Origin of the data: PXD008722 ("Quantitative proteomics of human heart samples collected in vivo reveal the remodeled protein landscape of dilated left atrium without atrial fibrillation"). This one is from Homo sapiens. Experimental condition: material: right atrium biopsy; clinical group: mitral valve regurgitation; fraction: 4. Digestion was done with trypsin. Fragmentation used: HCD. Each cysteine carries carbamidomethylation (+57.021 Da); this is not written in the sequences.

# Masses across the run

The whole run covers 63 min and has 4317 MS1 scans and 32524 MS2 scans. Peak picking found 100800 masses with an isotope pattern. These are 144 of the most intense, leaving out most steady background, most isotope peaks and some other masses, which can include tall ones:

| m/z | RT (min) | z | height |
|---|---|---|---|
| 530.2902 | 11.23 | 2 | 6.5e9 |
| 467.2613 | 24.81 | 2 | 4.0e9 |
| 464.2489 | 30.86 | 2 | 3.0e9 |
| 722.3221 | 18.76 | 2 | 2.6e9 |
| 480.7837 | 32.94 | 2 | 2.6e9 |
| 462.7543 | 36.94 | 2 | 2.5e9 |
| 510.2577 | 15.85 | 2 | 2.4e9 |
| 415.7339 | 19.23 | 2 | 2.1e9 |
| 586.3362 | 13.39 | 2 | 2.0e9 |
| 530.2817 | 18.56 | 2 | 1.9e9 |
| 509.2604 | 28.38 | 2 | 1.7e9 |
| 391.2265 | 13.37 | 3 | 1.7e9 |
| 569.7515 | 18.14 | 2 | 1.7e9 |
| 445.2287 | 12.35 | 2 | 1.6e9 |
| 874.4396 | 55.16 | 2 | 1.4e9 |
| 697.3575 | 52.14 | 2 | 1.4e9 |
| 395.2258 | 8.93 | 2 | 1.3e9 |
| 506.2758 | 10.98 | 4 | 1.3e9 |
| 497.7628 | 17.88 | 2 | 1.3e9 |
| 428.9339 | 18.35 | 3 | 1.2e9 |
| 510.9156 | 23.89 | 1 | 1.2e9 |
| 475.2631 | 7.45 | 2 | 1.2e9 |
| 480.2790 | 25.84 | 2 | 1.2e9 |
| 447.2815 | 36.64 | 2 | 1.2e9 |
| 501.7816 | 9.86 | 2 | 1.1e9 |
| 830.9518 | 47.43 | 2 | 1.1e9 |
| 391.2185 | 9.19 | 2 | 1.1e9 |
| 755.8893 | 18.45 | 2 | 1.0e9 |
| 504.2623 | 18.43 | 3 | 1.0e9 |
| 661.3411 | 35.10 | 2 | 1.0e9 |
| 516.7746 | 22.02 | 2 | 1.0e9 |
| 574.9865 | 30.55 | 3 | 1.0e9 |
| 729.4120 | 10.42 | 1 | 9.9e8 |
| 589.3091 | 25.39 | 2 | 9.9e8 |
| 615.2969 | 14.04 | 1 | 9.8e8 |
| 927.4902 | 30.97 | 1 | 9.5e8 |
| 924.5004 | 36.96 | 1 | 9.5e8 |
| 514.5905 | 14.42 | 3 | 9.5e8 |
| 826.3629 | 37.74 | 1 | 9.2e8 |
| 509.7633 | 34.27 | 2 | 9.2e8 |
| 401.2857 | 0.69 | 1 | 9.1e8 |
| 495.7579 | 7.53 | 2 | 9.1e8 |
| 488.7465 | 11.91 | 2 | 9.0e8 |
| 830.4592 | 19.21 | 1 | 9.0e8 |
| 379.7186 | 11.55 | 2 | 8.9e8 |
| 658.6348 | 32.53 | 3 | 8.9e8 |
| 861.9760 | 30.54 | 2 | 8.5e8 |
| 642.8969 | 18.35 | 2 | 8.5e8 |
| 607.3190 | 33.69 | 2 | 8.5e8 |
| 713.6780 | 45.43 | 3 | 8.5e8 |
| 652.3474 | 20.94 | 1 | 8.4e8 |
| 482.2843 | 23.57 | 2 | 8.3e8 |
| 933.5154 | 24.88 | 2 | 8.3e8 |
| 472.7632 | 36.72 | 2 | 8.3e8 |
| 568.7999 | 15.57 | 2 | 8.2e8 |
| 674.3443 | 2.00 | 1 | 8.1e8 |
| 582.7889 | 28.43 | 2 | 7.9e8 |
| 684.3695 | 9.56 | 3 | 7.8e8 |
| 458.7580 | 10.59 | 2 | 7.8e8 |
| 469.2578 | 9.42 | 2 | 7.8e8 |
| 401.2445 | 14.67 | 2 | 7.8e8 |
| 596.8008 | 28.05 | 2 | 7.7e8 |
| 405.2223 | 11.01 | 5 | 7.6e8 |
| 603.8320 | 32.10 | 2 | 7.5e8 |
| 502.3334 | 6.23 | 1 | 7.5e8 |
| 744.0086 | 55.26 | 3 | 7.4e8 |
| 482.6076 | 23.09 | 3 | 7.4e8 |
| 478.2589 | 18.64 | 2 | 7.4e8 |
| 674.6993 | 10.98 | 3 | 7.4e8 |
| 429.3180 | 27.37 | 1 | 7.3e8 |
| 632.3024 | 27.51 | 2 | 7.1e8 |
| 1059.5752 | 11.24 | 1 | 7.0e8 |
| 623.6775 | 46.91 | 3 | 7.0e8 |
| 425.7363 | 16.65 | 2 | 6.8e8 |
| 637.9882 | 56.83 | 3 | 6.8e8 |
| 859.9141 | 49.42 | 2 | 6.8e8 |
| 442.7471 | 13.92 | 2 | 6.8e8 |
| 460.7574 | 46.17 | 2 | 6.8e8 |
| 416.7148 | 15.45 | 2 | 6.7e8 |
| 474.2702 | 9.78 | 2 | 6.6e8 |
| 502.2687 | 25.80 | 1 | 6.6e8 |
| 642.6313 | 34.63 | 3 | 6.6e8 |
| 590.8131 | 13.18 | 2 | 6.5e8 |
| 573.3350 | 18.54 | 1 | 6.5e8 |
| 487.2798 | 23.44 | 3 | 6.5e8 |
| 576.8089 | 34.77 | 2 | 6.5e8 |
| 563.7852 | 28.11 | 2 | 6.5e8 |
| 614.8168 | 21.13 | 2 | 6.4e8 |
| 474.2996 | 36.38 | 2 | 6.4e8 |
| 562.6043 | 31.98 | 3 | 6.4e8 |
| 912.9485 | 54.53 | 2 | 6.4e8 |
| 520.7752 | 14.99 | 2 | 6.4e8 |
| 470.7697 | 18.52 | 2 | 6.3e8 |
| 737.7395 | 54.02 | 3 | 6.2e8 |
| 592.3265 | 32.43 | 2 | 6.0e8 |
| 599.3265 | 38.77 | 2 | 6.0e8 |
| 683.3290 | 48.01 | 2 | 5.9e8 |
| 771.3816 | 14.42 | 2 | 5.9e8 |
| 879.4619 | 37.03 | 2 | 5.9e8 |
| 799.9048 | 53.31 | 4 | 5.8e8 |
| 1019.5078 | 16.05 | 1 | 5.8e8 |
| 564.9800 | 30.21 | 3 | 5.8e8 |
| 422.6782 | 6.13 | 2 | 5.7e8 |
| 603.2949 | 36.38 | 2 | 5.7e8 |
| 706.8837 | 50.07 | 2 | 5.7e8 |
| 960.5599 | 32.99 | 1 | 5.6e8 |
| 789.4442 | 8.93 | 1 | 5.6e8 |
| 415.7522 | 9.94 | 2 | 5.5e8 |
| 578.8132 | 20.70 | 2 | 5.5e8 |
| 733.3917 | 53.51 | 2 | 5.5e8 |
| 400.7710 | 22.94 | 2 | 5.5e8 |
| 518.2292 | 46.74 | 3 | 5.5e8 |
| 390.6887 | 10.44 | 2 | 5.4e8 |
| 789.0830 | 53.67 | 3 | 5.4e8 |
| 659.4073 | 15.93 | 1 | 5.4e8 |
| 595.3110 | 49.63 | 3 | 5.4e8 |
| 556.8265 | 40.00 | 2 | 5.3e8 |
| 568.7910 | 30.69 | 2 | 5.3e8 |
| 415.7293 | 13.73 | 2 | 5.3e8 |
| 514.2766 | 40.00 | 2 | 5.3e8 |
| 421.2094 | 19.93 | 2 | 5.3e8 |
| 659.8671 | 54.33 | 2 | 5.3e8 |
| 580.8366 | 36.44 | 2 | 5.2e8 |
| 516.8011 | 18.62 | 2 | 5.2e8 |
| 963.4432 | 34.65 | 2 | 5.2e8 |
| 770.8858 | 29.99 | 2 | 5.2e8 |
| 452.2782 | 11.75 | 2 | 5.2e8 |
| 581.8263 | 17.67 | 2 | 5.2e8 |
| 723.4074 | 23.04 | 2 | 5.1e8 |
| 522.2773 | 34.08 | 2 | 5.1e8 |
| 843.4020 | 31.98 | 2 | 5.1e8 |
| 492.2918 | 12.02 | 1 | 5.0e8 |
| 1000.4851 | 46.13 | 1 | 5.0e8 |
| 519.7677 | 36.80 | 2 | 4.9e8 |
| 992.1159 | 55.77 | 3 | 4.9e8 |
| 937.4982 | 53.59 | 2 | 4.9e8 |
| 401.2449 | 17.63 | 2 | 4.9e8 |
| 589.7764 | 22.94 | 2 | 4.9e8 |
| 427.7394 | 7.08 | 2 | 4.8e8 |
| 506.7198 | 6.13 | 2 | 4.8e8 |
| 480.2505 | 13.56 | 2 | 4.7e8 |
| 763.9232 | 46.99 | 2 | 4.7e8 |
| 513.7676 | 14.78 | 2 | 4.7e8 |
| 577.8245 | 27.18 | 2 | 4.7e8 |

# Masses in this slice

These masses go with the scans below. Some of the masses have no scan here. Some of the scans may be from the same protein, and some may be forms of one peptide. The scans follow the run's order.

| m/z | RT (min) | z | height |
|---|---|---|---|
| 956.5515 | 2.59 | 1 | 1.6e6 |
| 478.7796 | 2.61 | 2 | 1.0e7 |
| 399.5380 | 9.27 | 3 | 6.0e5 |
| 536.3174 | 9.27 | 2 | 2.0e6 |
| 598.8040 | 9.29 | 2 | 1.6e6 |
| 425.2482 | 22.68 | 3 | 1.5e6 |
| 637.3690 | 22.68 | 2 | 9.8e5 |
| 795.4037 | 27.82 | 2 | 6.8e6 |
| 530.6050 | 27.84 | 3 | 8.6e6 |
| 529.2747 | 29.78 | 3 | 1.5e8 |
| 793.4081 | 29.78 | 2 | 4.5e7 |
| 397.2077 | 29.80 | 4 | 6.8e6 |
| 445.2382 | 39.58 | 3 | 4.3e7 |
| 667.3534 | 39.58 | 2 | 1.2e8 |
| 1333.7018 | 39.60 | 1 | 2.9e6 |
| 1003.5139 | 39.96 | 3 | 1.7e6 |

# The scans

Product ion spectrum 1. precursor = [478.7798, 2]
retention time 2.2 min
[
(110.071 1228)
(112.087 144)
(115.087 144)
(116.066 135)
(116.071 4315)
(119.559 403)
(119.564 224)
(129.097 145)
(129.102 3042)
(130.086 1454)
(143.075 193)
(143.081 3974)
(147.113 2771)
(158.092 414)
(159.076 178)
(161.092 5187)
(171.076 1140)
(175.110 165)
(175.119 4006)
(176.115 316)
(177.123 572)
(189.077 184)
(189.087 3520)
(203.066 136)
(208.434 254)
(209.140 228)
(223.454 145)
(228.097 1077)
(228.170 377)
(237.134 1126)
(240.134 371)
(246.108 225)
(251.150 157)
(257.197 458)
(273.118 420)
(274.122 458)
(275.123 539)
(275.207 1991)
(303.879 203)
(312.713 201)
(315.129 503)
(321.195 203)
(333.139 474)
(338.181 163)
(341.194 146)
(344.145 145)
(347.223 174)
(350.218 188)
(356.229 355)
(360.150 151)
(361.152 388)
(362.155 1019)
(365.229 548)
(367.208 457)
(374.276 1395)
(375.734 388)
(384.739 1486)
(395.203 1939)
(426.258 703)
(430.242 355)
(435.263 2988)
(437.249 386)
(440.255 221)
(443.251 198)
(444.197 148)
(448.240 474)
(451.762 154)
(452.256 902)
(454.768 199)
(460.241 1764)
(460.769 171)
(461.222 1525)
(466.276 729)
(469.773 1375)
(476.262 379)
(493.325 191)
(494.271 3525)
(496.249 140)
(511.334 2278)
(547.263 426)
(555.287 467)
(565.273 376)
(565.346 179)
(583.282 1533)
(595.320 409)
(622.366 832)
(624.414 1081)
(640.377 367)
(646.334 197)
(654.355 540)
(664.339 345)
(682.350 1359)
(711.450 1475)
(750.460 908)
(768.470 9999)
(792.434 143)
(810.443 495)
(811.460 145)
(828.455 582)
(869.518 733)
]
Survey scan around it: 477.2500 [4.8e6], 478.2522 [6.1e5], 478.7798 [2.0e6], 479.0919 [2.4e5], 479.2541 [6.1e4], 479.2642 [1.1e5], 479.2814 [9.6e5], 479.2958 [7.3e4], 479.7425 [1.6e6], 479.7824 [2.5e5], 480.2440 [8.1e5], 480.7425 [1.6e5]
Annotated peaks: 147.113 = y1 +K, 275.207 = y2 +K, 374.276 = y3 +V, 511.334 = y4 +H, 624.414 = y5 +I, 312.713 = y5 2+, 711.450 = y6 +S, 356.229 = y6 2+, 768.470 = y7 +G, 384.739 = y7 2+, 869.518 = y8 +T, 435.263 = y8 2+, 189.087 = b2 +ST, 246.108 = b3 +G, 333.139 = b4 +S, 583.282 = b6 +IH, 682.350 = b7 +V, 810.443 = b8 +K, 129.102 = y1-H2O, 130.086 = y1-NH3, 257.197 = y2-H2O, 493.325 = y4-H2O, 347.223 = y6-H2O 2+, 750.460 = y7-H2O, 375.734 = y7-H2O 2+, 426.258 = y8-H2O 2+, 171.076 = b2-H2O, 228.097 = b3-H2O, 315.129 = b4-H2O, 565.273 = b6-H2O, 664.339 = b7-H2O, 792.434 = b8-H2O, 161.092 = a2, 555.287 = a6, 654.355 = a7, 469.773 = precursor-H2O 2+, 159.076 = internal TG, 209.140 = internal HV-CO, 228.170 = internal VK, 237.134 = internal HV, 251.150 = internal IH, 338.181 = internal SIH, 350.218 = internal IHV, 365.229 = internal HVK, 395.203 = internal GSIH, 437.249 = internal SIHV, 110.071 = Imm-H
Call: STGSIHVKK (confidence 99%)
From: Isoform 6 of PDZ and LIM domain protein 5 (PDLIM5, Q96HC4-6)

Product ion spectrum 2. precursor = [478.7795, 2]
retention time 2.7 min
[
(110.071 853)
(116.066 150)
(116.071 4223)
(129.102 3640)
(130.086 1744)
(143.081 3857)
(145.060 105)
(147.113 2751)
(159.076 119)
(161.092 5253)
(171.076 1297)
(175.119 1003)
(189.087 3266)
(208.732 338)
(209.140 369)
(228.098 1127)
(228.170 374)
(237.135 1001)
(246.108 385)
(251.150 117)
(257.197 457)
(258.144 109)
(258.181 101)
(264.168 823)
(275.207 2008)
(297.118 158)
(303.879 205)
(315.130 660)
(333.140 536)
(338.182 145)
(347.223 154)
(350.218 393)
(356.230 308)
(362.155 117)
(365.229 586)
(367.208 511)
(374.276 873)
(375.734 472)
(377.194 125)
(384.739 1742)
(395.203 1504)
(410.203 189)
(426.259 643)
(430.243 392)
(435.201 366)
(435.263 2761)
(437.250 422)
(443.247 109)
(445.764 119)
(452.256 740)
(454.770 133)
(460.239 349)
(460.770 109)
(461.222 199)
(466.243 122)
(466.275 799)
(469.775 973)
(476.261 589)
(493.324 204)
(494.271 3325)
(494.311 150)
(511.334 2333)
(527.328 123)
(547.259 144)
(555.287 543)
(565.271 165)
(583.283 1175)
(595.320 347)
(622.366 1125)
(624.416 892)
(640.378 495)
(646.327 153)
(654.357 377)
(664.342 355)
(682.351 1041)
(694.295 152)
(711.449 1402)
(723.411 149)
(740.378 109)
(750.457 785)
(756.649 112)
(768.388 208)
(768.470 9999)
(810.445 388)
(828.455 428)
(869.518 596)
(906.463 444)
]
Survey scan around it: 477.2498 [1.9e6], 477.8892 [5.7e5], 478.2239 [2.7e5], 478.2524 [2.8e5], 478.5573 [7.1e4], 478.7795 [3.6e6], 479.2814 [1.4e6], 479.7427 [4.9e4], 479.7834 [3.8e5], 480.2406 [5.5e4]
Same precursor as scan 1. The peaks in common include that scan's y4, y5, y6, y6 2+, y7, y7 2+, y8 and y8 2+.
Annotated peaks: 147.113 = y1 +K, 275.207 = y2 +K, 374.276 = y3 +V, 511.334 = y4 +H, 624.416 = y5 +I, 711.449 = y6 +S, 356.230 = y6 2+, 768.470 = y7 +G, 384.739 = y7 2+, 869.518 = y8 +T, 435.263 = y8 2+, 189.087 = b2 +ST, 246.108 = b3 +G, 333.140 = b4 +S, 583.283 = b6 +IH, 682.351 = b7 +V, 810.445 = b8 +K, 129.102 = y1-H2O, 130.086 = y1-NH3, 257.197 = y2-H2O, 258.181 = y2-NH3, 493.324 = y4-H2O, 494.311 = y4-NH3, 347.223 = y6-H2O 2+, 750.457 = y7-H2O, 375.734 = y7-H2O 2+, 426.259 = y8-H2O 2+, 171.076 = b2-H2O, 228.098 = b3-H2O, 315.130 = b4-H2O, 565.271 = b6-H2O, 664.342 = b7-H2O, 161.092 = a2, 555.287 = a6, 654.357 = a7, 469.775 = precursor-H2O 2+, 145.060 = internal GS, 159.076 = internal TG, 209.140 = internal HV-CO, 228.170 = internal VK, 237.135 = internal HV, 251.150 = internal IH, 258.144 = internal GSI, 338.182 = internal SIH, 350.218 = internal IHV, 365.229 = internal HVK, 395.203 = internal GSIH, 437.250 = internal SIHV, 110.071 = Imm-H
Call: STGSIHVKK (confidence 99%)
From: Isoform 6 of PDZ and LIM domain protein 5 (PDLIM5, Q96HC4-6)

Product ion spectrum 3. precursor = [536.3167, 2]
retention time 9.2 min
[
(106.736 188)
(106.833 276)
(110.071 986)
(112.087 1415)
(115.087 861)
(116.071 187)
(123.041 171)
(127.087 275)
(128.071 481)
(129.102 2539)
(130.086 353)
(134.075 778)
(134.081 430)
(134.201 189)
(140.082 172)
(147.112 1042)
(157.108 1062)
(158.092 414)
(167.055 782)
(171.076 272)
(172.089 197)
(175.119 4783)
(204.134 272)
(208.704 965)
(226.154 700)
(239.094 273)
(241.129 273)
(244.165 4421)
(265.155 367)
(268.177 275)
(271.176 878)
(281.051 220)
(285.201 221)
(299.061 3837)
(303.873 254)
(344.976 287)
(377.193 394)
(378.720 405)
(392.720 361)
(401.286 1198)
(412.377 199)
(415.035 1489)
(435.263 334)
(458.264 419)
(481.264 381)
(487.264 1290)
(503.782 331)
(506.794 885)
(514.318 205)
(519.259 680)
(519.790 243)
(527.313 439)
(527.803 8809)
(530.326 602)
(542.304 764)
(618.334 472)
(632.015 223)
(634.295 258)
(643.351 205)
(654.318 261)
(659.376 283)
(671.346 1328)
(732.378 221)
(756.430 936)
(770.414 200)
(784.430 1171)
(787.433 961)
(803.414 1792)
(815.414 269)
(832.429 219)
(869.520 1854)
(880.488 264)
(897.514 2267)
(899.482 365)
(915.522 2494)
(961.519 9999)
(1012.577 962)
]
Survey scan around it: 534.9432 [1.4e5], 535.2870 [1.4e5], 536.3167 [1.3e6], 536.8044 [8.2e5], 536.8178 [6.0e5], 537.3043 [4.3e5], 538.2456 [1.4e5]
Annotated peaks: 175.119 = y1 +R, 401.286 = y3 +LL, 530.326 = y4 +E, 659.376 = y5 +E, 787.433 = y6 +Q, 915.522 = y7 +K, 458.264 = y7 2+, 285.201 = b2 +RK, 542.304 = b4 +QE, 671.346 = b5 +E, 784.430 = b6 +L, 392.720 = b6 2+, 897.514 = b7 +L, 157.108 = y1-H2O, 158.092 = y1-NH3, 271.176 = y2-NH3, 770.414 = y6-NH3, 268.177 = b2-NH3, 654.318 = b5-NH3, 880.488 = b7-NH3, 643.351 = a5, 756.430 = a6, 869.520 = a7, 527.313 = precursor-H2O 2+, 527.803 = precursor-NH3 2+, 112.087 = Imm-R-NH3
Call: RKQEELLR (confidence 99%)
From: GRB10-interacting GYF protein 2 (GIGYF2, Q6Y7W6)

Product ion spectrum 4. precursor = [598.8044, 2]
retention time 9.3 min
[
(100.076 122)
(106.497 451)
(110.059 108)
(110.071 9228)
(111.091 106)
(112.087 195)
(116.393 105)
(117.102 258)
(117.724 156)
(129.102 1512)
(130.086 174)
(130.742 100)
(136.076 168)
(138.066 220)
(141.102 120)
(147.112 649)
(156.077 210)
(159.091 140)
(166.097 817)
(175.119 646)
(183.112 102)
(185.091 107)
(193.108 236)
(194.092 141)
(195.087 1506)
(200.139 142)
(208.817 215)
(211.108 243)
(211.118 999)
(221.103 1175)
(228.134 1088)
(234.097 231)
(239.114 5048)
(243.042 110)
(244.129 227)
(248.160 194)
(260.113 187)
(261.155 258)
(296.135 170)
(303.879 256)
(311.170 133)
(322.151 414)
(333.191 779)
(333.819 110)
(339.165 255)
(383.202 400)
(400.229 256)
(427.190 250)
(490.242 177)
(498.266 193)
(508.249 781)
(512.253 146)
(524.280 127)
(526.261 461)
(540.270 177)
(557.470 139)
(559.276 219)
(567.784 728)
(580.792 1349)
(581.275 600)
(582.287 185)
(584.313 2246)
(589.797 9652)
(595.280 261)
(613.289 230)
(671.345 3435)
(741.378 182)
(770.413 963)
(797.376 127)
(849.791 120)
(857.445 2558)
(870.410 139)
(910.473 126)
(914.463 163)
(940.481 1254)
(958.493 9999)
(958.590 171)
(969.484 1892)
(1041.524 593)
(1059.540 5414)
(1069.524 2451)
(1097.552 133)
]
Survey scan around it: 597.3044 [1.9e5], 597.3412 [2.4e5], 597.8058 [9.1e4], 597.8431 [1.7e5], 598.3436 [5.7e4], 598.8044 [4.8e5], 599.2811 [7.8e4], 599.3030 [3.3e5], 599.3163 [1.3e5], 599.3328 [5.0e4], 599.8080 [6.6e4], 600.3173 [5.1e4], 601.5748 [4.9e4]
Annotated peaks: 175.119 = y1 +R, 400.229 = y4 +PAG, 584.313 = y6 +PS, 671.345 = y7 +S, 770.413 = y8 +V, 857.445 = y9 +S, 958.493 = y10 +T, 1059.540 = y11 +T, 239.114 = b2 +HT, 427.190 = b4 +TS, 526.261 = b5 +V, 613.289 = b6 +S, 797.376 = b8 +PS, 383.202 = y4-NH3, 940.481 = y10-H2O, 1041.524 = y11-H2O, 221.103 = b2-H2O, 322.151 = b3-H2O, 508.249 = b5-H2O, 595.280 = b6-H2O, 211.118 = a2, 498.266 = a5, 589.797 = precursor-H2O 2+, 185.091 = internal SP, 110.071 = Imm-H, 112.087 = Imm-R-NH3
Call: HTTSVSPSPAGR (confidence 99%)
From: Dedicator of cytokinesis protein 4 (DOCK4, Q8N1I0)

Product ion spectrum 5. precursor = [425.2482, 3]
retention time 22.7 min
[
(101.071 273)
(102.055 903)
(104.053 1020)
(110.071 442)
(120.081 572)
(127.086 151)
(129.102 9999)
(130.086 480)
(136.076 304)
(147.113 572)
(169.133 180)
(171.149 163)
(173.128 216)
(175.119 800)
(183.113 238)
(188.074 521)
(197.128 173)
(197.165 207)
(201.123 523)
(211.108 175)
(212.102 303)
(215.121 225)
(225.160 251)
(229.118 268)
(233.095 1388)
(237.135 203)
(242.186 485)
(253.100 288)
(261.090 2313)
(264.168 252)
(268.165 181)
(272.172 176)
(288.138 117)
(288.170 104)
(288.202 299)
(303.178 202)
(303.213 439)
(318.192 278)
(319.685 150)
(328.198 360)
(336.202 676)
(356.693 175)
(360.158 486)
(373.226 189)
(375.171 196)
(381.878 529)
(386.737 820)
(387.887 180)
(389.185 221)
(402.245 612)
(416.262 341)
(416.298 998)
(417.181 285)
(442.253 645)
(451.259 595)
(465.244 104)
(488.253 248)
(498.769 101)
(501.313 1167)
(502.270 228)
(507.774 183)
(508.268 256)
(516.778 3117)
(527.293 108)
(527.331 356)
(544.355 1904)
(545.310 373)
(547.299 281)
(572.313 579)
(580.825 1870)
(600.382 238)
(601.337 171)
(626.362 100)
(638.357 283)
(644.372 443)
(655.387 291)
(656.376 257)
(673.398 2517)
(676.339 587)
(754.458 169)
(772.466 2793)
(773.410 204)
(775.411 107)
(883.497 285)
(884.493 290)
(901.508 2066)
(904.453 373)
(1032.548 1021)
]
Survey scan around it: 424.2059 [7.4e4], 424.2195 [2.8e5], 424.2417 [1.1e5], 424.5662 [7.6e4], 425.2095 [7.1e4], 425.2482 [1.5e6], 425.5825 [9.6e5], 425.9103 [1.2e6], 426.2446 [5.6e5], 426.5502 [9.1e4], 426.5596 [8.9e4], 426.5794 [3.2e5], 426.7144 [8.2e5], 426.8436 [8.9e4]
Annotated peaks: 147.113 = y1 +K, 303.213 = y2 +R, 416.298 = y3 +L, 544.355 = y4 +Q, 673.398 = y5 +E, 772.466 = y6 +V, 386.737 = y6 2+, 901.508 = y7 +E, 451.259 = y7 2+, 1032.548 = y8 +M, 516.778 = y8 2+, 580.825 = y9 2+ +K, 242.186 = b2 +LK, 373.226 = b3 +M, 502.270 = b4 +E, 601.337 = b5 +V, 129.102 = y1-H2O, 130.086 = y1-NH3, 527.331 = y4-NH3, 264.168 = y4-NH3 2+, 655.387 = y5-H2O, 656.376 = y5-NH3, 328.198 = y5-H2O 2+, 754.458 = y6-H2O, 883.497 = y7-H2O, 442.253 = y7-H2O 2+, 507.774 = y8-H2O 2+, 508.268 = y8-NH3 2+, 572.313 = y9-NH3 2+, 225.160 = b2-NH3, 201.123 = internal EV-CO, 211.108 = internal EV-H2O, 229.118 = internal EV, 233.095 = internal ME-CO, 261.090 = internal ME, 360.158 = internal MEV, 389.185 = internal KME, 488.253 = internal KMEV, 527.293 = internal EQLR, 101.071 = Imm-Q, 102.055 = Imm-E, 104.053 = Imm-M, 884.493 = y7-H2O iso1
Call: LKMEVEQLRK (confidence 99%)
From: Guanine nucleotide-binding protein G(I)/G(S)/G(O) subunit gamma-11 (GNG11, P61952)
Probable co-eluting peptide: HVVPNEVVVQR, 3+, precursor 425.91. Ions: 175.119 = y1, 237.135 = b2, 303.178 = y2, 336.202 = b3, 402.245 = y3, 501.313 = y4, 547.299 = b5, 600.382 = y5, 676.339 = b6, 775.411 = b7

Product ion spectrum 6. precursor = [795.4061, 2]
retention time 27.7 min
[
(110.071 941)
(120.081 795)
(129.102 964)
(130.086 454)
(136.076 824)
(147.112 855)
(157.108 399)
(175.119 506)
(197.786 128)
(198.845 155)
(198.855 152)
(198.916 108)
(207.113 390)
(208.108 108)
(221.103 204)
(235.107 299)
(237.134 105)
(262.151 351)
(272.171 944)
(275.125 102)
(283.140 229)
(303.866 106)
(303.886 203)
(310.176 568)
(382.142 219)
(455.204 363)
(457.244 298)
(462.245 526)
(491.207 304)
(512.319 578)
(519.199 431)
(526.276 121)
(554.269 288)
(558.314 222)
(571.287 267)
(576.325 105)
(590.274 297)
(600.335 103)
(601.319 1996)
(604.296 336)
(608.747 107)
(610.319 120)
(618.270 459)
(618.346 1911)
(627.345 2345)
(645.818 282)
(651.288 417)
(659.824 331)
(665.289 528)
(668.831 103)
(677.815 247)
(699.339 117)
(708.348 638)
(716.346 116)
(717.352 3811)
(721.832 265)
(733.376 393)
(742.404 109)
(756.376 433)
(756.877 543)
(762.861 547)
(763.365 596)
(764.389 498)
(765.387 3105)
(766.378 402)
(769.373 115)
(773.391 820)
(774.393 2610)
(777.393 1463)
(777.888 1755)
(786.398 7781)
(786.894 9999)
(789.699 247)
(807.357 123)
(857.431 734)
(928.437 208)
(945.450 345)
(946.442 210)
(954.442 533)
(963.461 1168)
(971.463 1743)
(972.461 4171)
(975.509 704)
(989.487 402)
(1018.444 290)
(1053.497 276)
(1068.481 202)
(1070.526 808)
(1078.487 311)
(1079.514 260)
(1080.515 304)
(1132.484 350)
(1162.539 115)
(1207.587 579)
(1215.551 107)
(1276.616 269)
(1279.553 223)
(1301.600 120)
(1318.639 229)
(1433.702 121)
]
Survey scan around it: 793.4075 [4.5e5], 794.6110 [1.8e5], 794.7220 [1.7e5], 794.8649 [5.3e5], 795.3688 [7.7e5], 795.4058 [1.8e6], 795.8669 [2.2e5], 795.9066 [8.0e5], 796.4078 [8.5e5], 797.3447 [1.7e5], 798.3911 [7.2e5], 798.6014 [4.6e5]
Annotated peaks: 175.119 = y1 +R, 272.171 = y2 +P, 618.346 = y4 +W(kyn)R, 733.376 = y5 +D, 963.461 = y7 +TE, 1078.487 = y8 +D, 1433.702 = y11 +LIE, 717.352 = y11 2+, 512.319 = b4, 627.345 = b5 +D, 857.431 = b7 +TE, 972.461 = b8 +D, 1162.539 = b9 +W(kyn), 1318.639 = b10 +R, 659.824 = b10 2+, 708.348 = b11 2+ +P, 157.108 = y1-H2O, 600.335 = y4-H2O, 601.319 = y4-NH3, 716.346 = y5-NH3, 945.450 = y7-H2O, 946.442 = y7-NH3, 610.319 = b5-NH3, 954.442 = b8-H2O, 1301.600 = b10-NH3, 699.339 = b11-H2O 2+, 786.398 = precursor-H2O 2+, 786.894 = precursor-NH3 2+
Call: RLIEDTEDW(kyn)RPR (confidence 90%)
From: Isoform 6 of PDZ and LIM domain protein 5 (PDLIM5, Q96HC4-6) (or a close relative)

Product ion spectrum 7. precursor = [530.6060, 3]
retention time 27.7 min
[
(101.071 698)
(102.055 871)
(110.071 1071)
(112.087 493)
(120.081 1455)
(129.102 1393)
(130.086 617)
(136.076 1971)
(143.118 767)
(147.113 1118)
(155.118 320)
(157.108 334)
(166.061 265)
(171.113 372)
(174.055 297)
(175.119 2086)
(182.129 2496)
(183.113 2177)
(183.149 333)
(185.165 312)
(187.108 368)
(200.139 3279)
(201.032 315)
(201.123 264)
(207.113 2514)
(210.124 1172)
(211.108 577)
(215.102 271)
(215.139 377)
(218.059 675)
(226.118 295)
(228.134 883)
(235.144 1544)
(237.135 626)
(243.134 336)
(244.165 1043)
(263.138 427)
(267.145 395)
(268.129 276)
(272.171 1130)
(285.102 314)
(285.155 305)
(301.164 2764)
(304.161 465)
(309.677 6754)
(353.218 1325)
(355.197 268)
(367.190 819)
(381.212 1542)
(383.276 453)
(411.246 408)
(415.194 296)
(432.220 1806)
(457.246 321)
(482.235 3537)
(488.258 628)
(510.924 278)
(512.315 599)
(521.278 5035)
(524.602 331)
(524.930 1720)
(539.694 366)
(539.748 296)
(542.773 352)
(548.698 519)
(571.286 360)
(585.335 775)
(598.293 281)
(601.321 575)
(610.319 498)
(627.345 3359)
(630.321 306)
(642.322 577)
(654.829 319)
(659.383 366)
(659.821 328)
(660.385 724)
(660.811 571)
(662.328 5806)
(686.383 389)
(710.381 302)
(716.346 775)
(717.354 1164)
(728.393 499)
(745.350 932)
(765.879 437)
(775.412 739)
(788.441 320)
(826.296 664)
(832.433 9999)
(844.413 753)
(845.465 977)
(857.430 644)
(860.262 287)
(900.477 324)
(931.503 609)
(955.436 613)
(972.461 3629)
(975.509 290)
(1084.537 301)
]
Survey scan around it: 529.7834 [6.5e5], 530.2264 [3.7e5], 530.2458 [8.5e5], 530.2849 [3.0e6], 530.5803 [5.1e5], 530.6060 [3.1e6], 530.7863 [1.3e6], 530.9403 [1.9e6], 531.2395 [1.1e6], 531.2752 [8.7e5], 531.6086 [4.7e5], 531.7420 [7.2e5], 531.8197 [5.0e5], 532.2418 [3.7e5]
Same neutral mass as scan 6, at another charge and at about the same time. Recurring here: that scan's b4, b5, b7, b8, b10 2+, y1, y2 and y11 2+.
Annotated peaks: 175.119 = y1 +R, 272.171 = y2 +P, 309.677 = y4 2+ +W(kyn)R, 367.190 = y5 2+ +D, 482.235 = y7 2+ +TE, 539.748 = y8 2+ +D, 660.811 = y10 2+ +IE, 717.354 = y11 2+ +L, 383.276 = b3 +RLI, 512.315 = b4 +E, 627.345 = b5 +D, 728.393 = b6 +T, 857.430 = b7 +E, 972.461 = b8 +D, 659.821 = b10 2+ +W(kyn)R, 157.108 = y1-H2O, 411.246 = y3-NH3, 601.321 = y4-NH3, 301.164 = y4-NH3 2+, 716.346 = y5-NH3, 844.413 = y6-H2O, 610.319 = b5-NH3, 710.381 = b6-H2O, 955.436 = b8-NH3, 524.602 = precursor-H2O 3+, 524.930 = precursor-NH3 3+, 102.055 = Imm-E, 112.087 = Imm-R-NH3
Call: RLIEDTEDW(kyn)RPR (confidence 90%)
From: Isoform 6 of PDZ and LIM domain protein 5 (PDLIM5, Q96HC4-6) (or a close relative)

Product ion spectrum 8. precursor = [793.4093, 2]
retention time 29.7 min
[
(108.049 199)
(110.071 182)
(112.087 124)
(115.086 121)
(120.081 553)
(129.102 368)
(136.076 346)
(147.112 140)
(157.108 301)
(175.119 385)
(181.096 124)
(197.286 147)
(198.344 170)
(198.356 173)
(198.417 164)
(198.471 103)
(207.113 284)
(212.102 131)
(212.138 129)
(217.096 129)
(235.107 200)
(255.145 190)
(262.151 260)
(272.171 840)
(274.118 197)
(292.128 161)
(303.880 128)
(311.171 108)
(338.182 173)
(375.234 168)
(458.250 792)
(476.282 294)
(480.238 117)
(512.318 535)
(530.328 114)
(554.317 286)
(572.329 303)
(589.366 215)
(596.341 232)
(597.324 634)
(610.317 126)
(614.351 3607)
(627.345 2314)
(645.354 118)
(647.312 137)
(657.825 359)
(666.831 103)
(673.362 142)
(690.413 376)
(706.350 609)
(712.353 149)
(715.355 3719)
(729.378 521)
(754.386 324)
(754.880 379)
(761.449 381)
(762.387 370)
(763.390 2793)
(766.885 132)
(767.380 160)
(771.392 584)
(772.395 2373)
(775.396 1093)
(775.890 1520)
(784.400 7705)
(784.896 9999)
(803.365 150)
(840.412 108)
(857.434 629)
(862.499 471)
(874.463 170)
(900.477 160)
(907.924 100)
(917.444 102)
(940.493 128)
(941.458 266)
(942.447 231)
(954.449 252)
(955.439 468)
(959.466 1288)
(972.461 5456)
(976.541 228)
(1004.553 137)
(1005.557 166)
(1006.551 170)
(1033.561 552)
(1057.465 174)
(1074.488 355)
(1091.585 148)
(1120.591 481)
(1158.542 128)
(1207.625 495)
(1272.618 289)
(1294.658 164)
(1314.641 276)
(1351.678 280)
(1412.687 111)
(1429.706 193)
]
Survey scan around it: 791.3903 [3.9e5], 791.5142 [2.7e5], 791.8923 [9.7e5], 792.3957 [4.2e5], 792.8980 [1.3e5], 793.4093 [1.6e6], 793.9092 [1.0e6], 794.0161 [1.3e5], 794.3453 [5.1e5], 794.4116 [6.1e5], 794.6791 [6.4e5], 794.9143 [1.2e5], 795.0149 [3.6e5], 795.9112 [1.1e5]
Relative to scan 7, the neutral mass is about 3.99 Da lighter. Shared peaks include scan 7's b4, b5, b7, b8, y1 and y2. Moved by the same mass, divided by the ion's charge: scan 7's b10 2+ to 657.825, y7 2+ to 480.238, y11 2+ to 715.355.
Annotated peaks: 175.119 = y1 +R, 272.171 = y2 +P, 614.351 = y4 +WR, 729.378 = y5 +D, 959.466 = y7 +TE, 480.238 = y7 2+, 1074.488 = y8 +D, 1429.706 = y11 +LIE, 715.355 = y11 2+, 512.318 = b4, 627.345 = b5 +D, 857.434 = b7 +TE, 972.461 = b8 +D, 1158.542 = b9 +W, 1314.641 = b10 +R, 657.825 = b10 2+, 706.350 = b11 2+ +P, 157.108 = y1-H2O, 255.145 = y2-NH3, 596.341 = y4-H2O, 597.324 = y4-NH3, 712.353 = y5-NH3, 941.458 = y7-H2O, 942.447 = y7-NH3, 1057.465 = y8-NH3, 1412.687 = y11-NH3, 610.317 = b5-NH3, 840.412 = b7-NH3, 954.449 = b8-H2O, 955.439 = b8-NH3, 784.400 = precursor-H2O 2+, 784.896 = precursor-NH3 2+, 112.087 = Imm-R-NH3
Call: RLIEDTEDWRPR (confidence 99%)
From: Isoform 6 of PDZ and LIM domain protein 5 (PDLIM5, Q96HC4-6) (or a close relative)

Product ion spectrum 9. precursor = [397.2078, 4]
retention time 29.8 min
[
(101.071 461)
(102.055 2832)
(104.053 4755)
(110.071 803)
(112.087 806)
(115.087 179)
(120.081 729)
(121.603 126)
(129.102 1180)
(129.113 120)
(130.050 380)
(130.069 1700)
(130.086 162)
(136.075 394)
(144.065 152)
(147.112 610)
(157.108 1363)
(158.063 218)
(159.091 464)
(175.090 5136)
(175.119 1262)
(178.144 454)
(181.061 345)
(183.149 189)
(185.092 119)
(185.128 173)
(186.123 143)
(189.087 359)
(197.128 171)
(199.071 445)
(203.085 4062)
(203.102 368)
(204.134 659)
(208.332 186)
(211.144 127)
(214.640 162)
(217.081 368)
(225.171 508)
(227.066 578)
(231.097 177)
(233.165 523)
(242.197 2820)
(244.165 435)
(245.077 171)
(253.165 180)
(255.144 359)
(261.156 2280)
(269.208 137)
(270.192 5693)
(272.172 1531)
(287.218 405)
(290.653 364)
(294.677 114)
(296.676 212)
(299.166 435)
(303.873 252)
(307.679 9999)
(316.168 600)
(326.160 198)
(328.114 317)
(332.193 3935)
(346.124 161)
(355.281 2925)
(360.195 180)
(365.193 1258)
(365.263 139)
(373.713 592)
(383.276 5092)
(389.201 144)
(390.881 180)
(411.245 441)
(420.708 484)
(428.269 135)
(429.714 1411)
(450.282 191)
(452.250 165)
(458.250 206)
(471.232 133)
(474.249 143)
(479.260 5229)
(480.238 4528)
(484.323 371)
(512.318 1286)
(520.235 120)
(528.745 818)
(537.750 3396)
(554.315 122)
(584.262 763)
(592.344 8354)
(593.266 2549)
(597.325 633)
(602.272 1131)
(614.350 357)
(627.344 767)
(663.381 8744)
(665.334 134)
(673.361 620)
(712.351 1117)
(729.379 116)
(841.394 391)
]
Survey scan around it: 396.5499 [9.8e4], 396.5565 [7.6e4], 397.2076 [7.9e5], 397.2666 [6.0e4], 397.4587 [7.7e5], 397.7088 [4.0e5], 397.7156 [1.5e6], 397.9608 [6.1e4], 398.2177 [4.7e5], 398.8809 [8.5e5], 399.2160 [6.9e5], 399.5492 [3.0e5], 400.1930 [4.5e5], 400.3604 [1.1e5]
The same neutral mass as scan 8, in a different charge state and at about the same time. Shared peaks include that scan's b4, b5, y1, y2, y4, y5 and y7 2+.
Annotated peaks: 175.119 = y1 +R, 272.172 = y2 +P, 428.269 = y3 +R, 214.640 = y3 2+, 614.350 = y4 +W, 307.679 = y4 2+, 729.379 = y5 +D, 365.193 = y5 2+, 429.714 = y6 2+ +E, 480.238 = y7 2+ +T, 537.750 = y8 2+ +D, 602.272 = y9 2+ +E, 270.192 = b2 +RL, 383.276 = b3 +I, 512.318 = b4 +E, 627.344 = b5 +D, 471.232 = b11 3+, 157.108 = y1-H2O, 255.144 = y2-NH3, 411.245 = y3-NH3, 597.325 = y4-NH3, 299.166 = y4-NH3 2+, 712.351 = y5-NH3, 841.394 = y6-NH3, 528.745 = y8-H2O 2+, 593.266 = y9-H2O 2+, 253.165 = b2-NH3, 365.263 = b3-H2O, 420.708 = b7-NH3 2+, 129.113 = a1, 242.197 = a2, 355.281 = a3, 484.323 = a4, 189.087 = internal DT-CO, 199.071 = internal DT-H2O, 203.102 = internal TE-CO, 217.081 = internal DT, 227.066 = internal ED-H2O, 231.097 = internal TE, 245.077 = internal ED, 328.114 = internal EDT-H2O, 346.124 = internal EDT, 102.055 = Imm-E, 112.087 = Imm-R-NH3, 159.091 = Imm-W
Call: RLIEDTEDWRPR (confidence 99%)
From: Isoform 6 of PDZ and LIM domain protein 5 (PDLIM5, Q96HC4-6) (or a close relative)

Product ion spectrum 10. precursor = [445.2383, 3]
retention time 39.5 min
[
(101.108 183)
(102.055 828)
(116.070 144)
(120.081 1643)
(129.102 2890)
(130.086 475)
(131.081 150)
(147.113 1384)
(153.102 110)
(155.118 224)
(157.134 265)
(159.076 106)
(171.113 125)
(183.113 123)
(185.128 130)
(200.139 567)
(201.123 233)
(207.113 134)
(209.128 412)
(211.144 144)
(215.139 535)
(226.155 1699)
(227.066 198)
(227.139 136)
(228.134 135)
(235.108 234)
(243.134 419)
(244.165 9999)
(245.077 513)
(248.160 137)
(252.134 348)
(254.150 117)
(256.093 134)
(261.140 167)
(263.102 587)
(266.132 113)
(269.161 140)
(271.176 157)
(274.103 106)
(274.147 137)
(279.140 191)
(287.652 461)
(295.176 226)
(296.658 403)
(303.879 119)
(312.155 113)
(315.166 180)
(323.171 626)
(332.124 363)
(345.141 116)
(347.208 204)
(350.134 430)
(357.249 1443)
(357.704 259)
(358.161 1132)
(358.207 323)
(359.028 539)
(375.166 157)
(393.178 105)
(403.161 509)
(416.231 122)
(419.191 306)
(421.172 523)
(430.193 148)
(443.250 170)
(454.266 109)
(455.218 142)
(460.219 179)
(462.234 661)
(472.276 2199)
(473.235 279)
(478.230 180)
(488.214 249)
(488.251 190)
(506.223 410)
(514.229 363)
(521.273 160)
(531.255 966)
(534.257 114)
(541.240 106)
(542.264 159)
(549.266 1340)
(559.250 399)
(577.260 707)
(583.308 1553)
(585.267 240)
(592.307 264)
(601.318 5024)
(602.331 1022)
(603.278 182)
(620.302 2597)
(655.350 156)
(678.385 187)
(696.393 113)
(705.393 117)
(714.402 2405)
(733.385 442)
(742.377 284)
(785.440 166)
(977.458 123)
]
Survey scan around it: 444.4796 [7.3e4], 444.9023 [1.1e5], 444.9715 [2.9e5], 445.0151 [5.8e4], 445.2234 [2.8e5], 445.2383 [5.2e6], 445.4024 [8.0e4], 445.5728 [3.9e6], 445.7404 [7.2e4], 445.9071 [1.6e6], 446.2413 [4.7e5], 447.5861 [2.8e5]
Annotated peaks: 147.113 = y1 +K, 244.165 = y2 +P, 357.249 = y3 +L, 472.276 = y4 +D, 601.318 = y5 +E, 714.402 = y6 +L, 357.704 = y6 2+, 785.440 = y7 +A, 200.139 = b2 +AK, 347.208 = b3 +F, 462.234 = b4 +D, 549.266 = b5 +S, 620.302 = b6 +A, 733.385 = b7 +L, 977.458 = b9 +ED, 129.102 = y1-H2O, 130.086 = y1-NH3, 226.155 = y2-H2O, 227.139 = y2-NH3, 454.266 = y4-H2O, 583.308 = y5-H2O, 696.393 = y6-H2O, 183.113 = b2-NH3, 531.255 = b5-H2O, 266.132 = b5-H2O 2+, 603.278 = b6-NH3, 521.273 = a5, 592.307 = a6, 705.393 = a7, 131.081 = internal SA-CO, 157.134 = internal AL-CO, 159.076 = internal SA, 185.128 = internal AL, 211.144 = internal LP, 215.139 = internal LE-CO, 227.066 = internal ED-H2O, 235.108 = internal FD-CO, 243.134 = internal LE, 245.077 = internal ED, 256.093 = internal DSA-H2O, 263.102 = internal FD, 274.103 = internal DSA, 332.124 = internal FDS-H2O, 350.134 = internal FDS, 358.161 = internal LED, 421.172 = internal FDSA, 478.230 = internal KFDS, 101.108 = Imm-K, 102.055 = Imm-E, 120.081 = Imm-F
Call: AKFDSALEDLPK (confidence 99%)
From: Isoform 6 of PDZ and LIM domain protein 5 (PDLIM5, Q96HC4-6)

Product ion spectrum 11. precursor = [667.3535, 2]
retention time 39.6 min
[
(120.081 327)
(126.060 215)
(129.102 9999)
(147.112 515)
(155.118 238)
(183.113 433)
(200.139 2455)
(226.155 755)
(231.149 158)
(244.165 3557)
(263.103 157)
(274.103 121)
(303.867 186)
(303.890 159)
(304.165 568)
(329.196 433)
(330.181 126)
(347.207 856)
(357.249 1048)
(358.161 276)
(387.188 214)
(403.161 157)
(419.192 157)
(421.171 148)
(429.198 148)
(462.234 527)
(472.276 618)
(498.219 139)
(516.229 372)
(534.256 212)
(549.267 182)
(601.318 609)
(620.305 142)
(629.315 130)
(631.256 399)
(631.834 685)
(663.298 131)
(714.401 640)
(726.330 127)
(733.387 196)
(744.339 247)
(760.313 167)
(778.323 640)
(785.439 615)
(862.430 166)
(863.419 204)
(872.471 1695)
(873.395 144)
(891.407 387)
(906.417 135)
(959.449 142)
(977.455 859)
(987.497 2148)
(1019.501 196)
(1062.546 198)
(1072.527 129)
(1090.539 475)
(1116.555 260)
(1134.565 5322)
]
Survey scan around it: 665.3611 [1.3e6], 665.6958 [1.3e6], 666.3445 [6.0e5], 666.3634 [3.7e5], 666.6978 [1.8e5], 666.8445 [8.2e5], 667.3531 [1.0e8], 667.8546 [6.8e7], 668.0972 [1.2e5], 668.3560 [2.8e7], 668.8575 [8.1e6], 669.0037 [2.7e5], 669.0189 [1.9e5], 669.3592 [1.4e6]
Same neutral mass as scan 10, in a different charge state and at about the same time. The peaks in common include that scan's b9, y1, y2, y3, y4, y5, y6 and y7.
Annotated peaks: 147.112 = y1 +K, 244.165 = y2 +P, 357.249 = y3 +L, 472.276 = y4 +D, 601.318 = y5 +E, 714.401 = y6 +L, 785.439 = y7 +A, 872.471 = y8 +S, 987.497 = y9 +D, 1134.565 = y10 +F, 631.834 = y11 2+ +K, 200.139 = b2 +AK, 347.207 = b3 +F, 462.234 = b4 +D, 549.267 = b5 +S, 620.305 = b6 +A, 733.387 = b7 +L, 862.430 = b8 +E, 977.455 = b9 +D, 1090.539 = b10 +L, 129.102 = y1-H2O, 226.155 = y2-H2O, 1116.555 = y10-H2O, 183.113 = b2-NH3, 329.196 = b3-H2O, 330.181 = b3-NH3, 959.449 = b9-H2O, 1072.527 = b10-H2O, 1062.546 = a10, 263.103 = internal FD, 274.103 = internal DSA, 358.161 = internal LED, 387.188 = internal DSAL, 421.171 = internal FDSA, 429.198 = internal ALED, 120.081 = Imm-F
Call: AKFDSALEDLPK (confidence 99%)
From: Isoform 6 of PDZ and LIM domain protein 5 (PDLIM5, Q96HC4-6)

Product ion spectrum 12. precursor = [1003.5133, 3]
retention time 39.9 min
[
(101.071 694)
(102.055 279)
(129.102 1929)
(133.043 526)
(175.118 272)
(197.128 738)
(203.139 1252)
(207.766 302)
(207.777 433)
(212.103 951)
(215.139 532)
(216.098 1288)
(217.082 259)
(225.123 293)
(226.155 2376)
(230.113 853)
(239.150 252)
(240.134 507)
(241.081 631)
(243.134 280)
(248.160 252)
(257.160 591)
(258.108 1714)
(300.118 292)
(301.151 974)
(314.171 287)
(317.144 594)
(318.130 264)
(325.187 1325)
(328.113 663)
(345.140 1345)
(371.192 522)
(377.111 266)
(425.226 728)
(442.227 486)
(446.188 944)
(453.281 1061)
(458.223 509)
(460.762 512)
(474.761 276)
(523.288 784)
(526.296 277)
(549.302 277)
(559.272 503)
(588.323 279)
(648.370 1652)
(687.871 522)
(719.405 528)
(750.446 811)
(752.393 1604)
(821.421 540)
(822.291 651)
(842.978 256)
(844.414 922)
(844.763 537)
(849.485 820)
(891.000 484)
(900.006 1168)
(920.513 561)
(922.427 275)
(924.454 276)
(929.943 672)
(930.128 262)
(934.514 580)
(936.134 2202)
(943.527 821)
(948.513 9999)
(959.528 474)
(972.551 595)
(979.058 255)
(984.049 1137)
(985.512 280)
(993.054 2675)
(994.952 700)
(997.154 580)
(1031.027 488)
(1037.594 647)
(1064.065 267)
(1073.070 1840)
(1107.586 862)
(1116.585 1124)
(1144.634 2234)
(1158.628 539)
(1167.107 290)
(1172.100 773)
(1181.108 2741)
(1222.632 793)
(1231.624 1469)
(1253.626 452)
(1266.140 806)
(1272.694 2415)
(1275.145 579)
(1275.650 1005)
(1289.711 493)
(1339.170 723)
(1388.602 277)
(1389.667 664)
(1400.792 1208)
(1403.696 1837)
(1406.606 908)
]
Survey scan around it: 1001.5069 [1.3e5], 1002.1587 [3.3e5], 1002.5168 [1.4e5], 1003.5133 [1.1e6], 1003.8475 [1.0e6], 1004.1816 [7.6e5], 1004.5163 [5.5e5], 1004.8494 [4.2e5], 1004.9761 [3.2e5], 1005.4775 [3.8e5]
Annotated peaks: 203.139 = y2 +LA, 230.113 = b3 +ASA, 301.151 = b4 +A, 526.296 = b6 +PK, 752.393 = b8 +PE, 425.226 = b9 2+ +P, 948.513 = b10 +V, 474.761 = b10 2+, 523.288 = b11 2+ +P, 1144.634 = b12 +V, 1272.694 = b13 +Q, 1400.792 = b14 +K, 849.485 = b17 2+ +PTV, 900.006 = b18 2+ +T, 943.527 = b19 2+ +S, 993.054 = b20 2+ +V, 1073.070 = b21 2+ +C, 1116.585 = b22 2+ +S, 1181.108 = b23 2+ +E, 1231.624 = b24 2+ +T, 1275.145 = b25 2+ +S, 1339.170 = b26 2+ +Q, 1403.696 = b27 2+ +E, 314.171 = y3-H2O, 442.227 = y4-H2O, 212.103 = b3-H2O, 891.000 = b18-H2O 2+, 934.514 = b19-H2O 2+, 984.049 = b20-H2O 2+, 1064.065 = b21-H2O 2+, 1107.586 = b22-H2O 2+, 1172.100 = b23-H2O 2+, 1222.632 = b24-H2O 2+, 1266.140 = b25-H2O 2+, 920.513 = a10, 197.128 = internal PV, 215.139 = internal EL-CO, 216.098 = internal SQ, 217.082 = internal SE, 225.123 = internal EL-H2O, 226.155 = internal PK, 240.134 = internal AAP, 243.134 = internal EL, 257.160 = internal QK, 258.108 = internal QE, 300.118 = internal SET-H2O, 317.144 = internal TSQ, 318.130 = internal SET, 325.187 = internal PVQ, 345.140 = internal SQE, 371.192 = internal QEL, 377.111 = internal CSE, 446.188 = internal ETSQ, 453.281 = internal PVQK, 458.223 = internal SQEL, 549.302 = internal PKPEP, 648.370 = internal PKPEPV, 101.071 = Imm-Q, 102.055 = Imm-E, 133.043 = Imm-C(cam), 1275.650 = b25 2+ iso1
Call: ASAAPKPEPVPVQKPTVTSVCSETSQELA (confidence 99%)
From: Isoform 6 of PDZ and LIM domain protein 5 (PDLIM5, Q96HC4-6) (or a close relative)

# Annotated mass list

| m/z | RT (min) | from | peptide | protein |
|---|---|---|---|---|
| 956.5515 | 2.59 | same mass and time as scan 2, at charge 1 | STGSIHVKK | PDLIM5 |
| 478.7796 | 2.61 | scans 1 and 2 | STGSIHVKK | PDLIM5 |
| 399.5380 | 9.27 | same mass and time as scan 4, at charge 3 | HTTSVSPSPAGR | DOCK4 |
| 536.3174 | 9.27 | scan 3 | RKQEELLR | GIGYF2 |
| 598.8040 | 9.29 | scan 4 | HTTSVSPSPAGR | DOCK4 |
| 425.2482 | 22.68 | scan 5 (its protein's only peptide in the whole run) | LKMEVEQLRK | GNG11 (rests on one peptide) |
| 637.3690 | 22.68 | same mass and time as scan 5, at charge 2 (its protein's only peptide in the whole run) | LKMEVEQLRK | GNG11 (rests on one peptide) |
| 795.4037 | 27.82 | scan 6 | RLIEDTEDW(kyn)RPR | PDLIM5 (or a close relative) |
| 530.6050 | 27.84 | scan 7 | RLIEDTEDW(kyn)RPR | PDLIM5 (or a close relative) |
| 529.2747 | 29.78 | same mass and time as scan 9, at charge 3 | RLIEDTEDWRPR | PDLIM5 (or a close relative) |
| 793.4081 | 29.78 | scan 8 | RLIEDTEDWRPR | PDLIM5 (or a close relative) |
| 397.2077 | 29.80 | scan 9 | RLIEDTEDWRPR | PDLIM5 (or a close relative) |
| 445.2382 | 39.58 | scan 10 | AKFDSALEDLPK | PDLIM5 |
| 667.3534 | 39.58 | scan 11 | AKFDSALEDLPK | PDLIM5 |
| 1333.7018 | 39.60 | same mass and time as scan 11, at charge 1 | AKFDSALEDLPK | PDLIM5 |
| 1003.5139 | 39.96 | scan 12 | ASAAPKPEPVPVQKPTVTSVCSETSQELA | PDLIM5 (or a close relative) |

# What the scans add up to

- Scans 1, 2, 6, 7, 8, 9, 10, 11 and 12: 4 peptides of Isoform 6 of PDZ and LIM domain protein 5 (PDLIM5, Q96HC4-6). These scans cover residues 84-112, 160-171, 203-214 and 326-334 of its 625 residues. 2 of the peptides could also come from a close relative.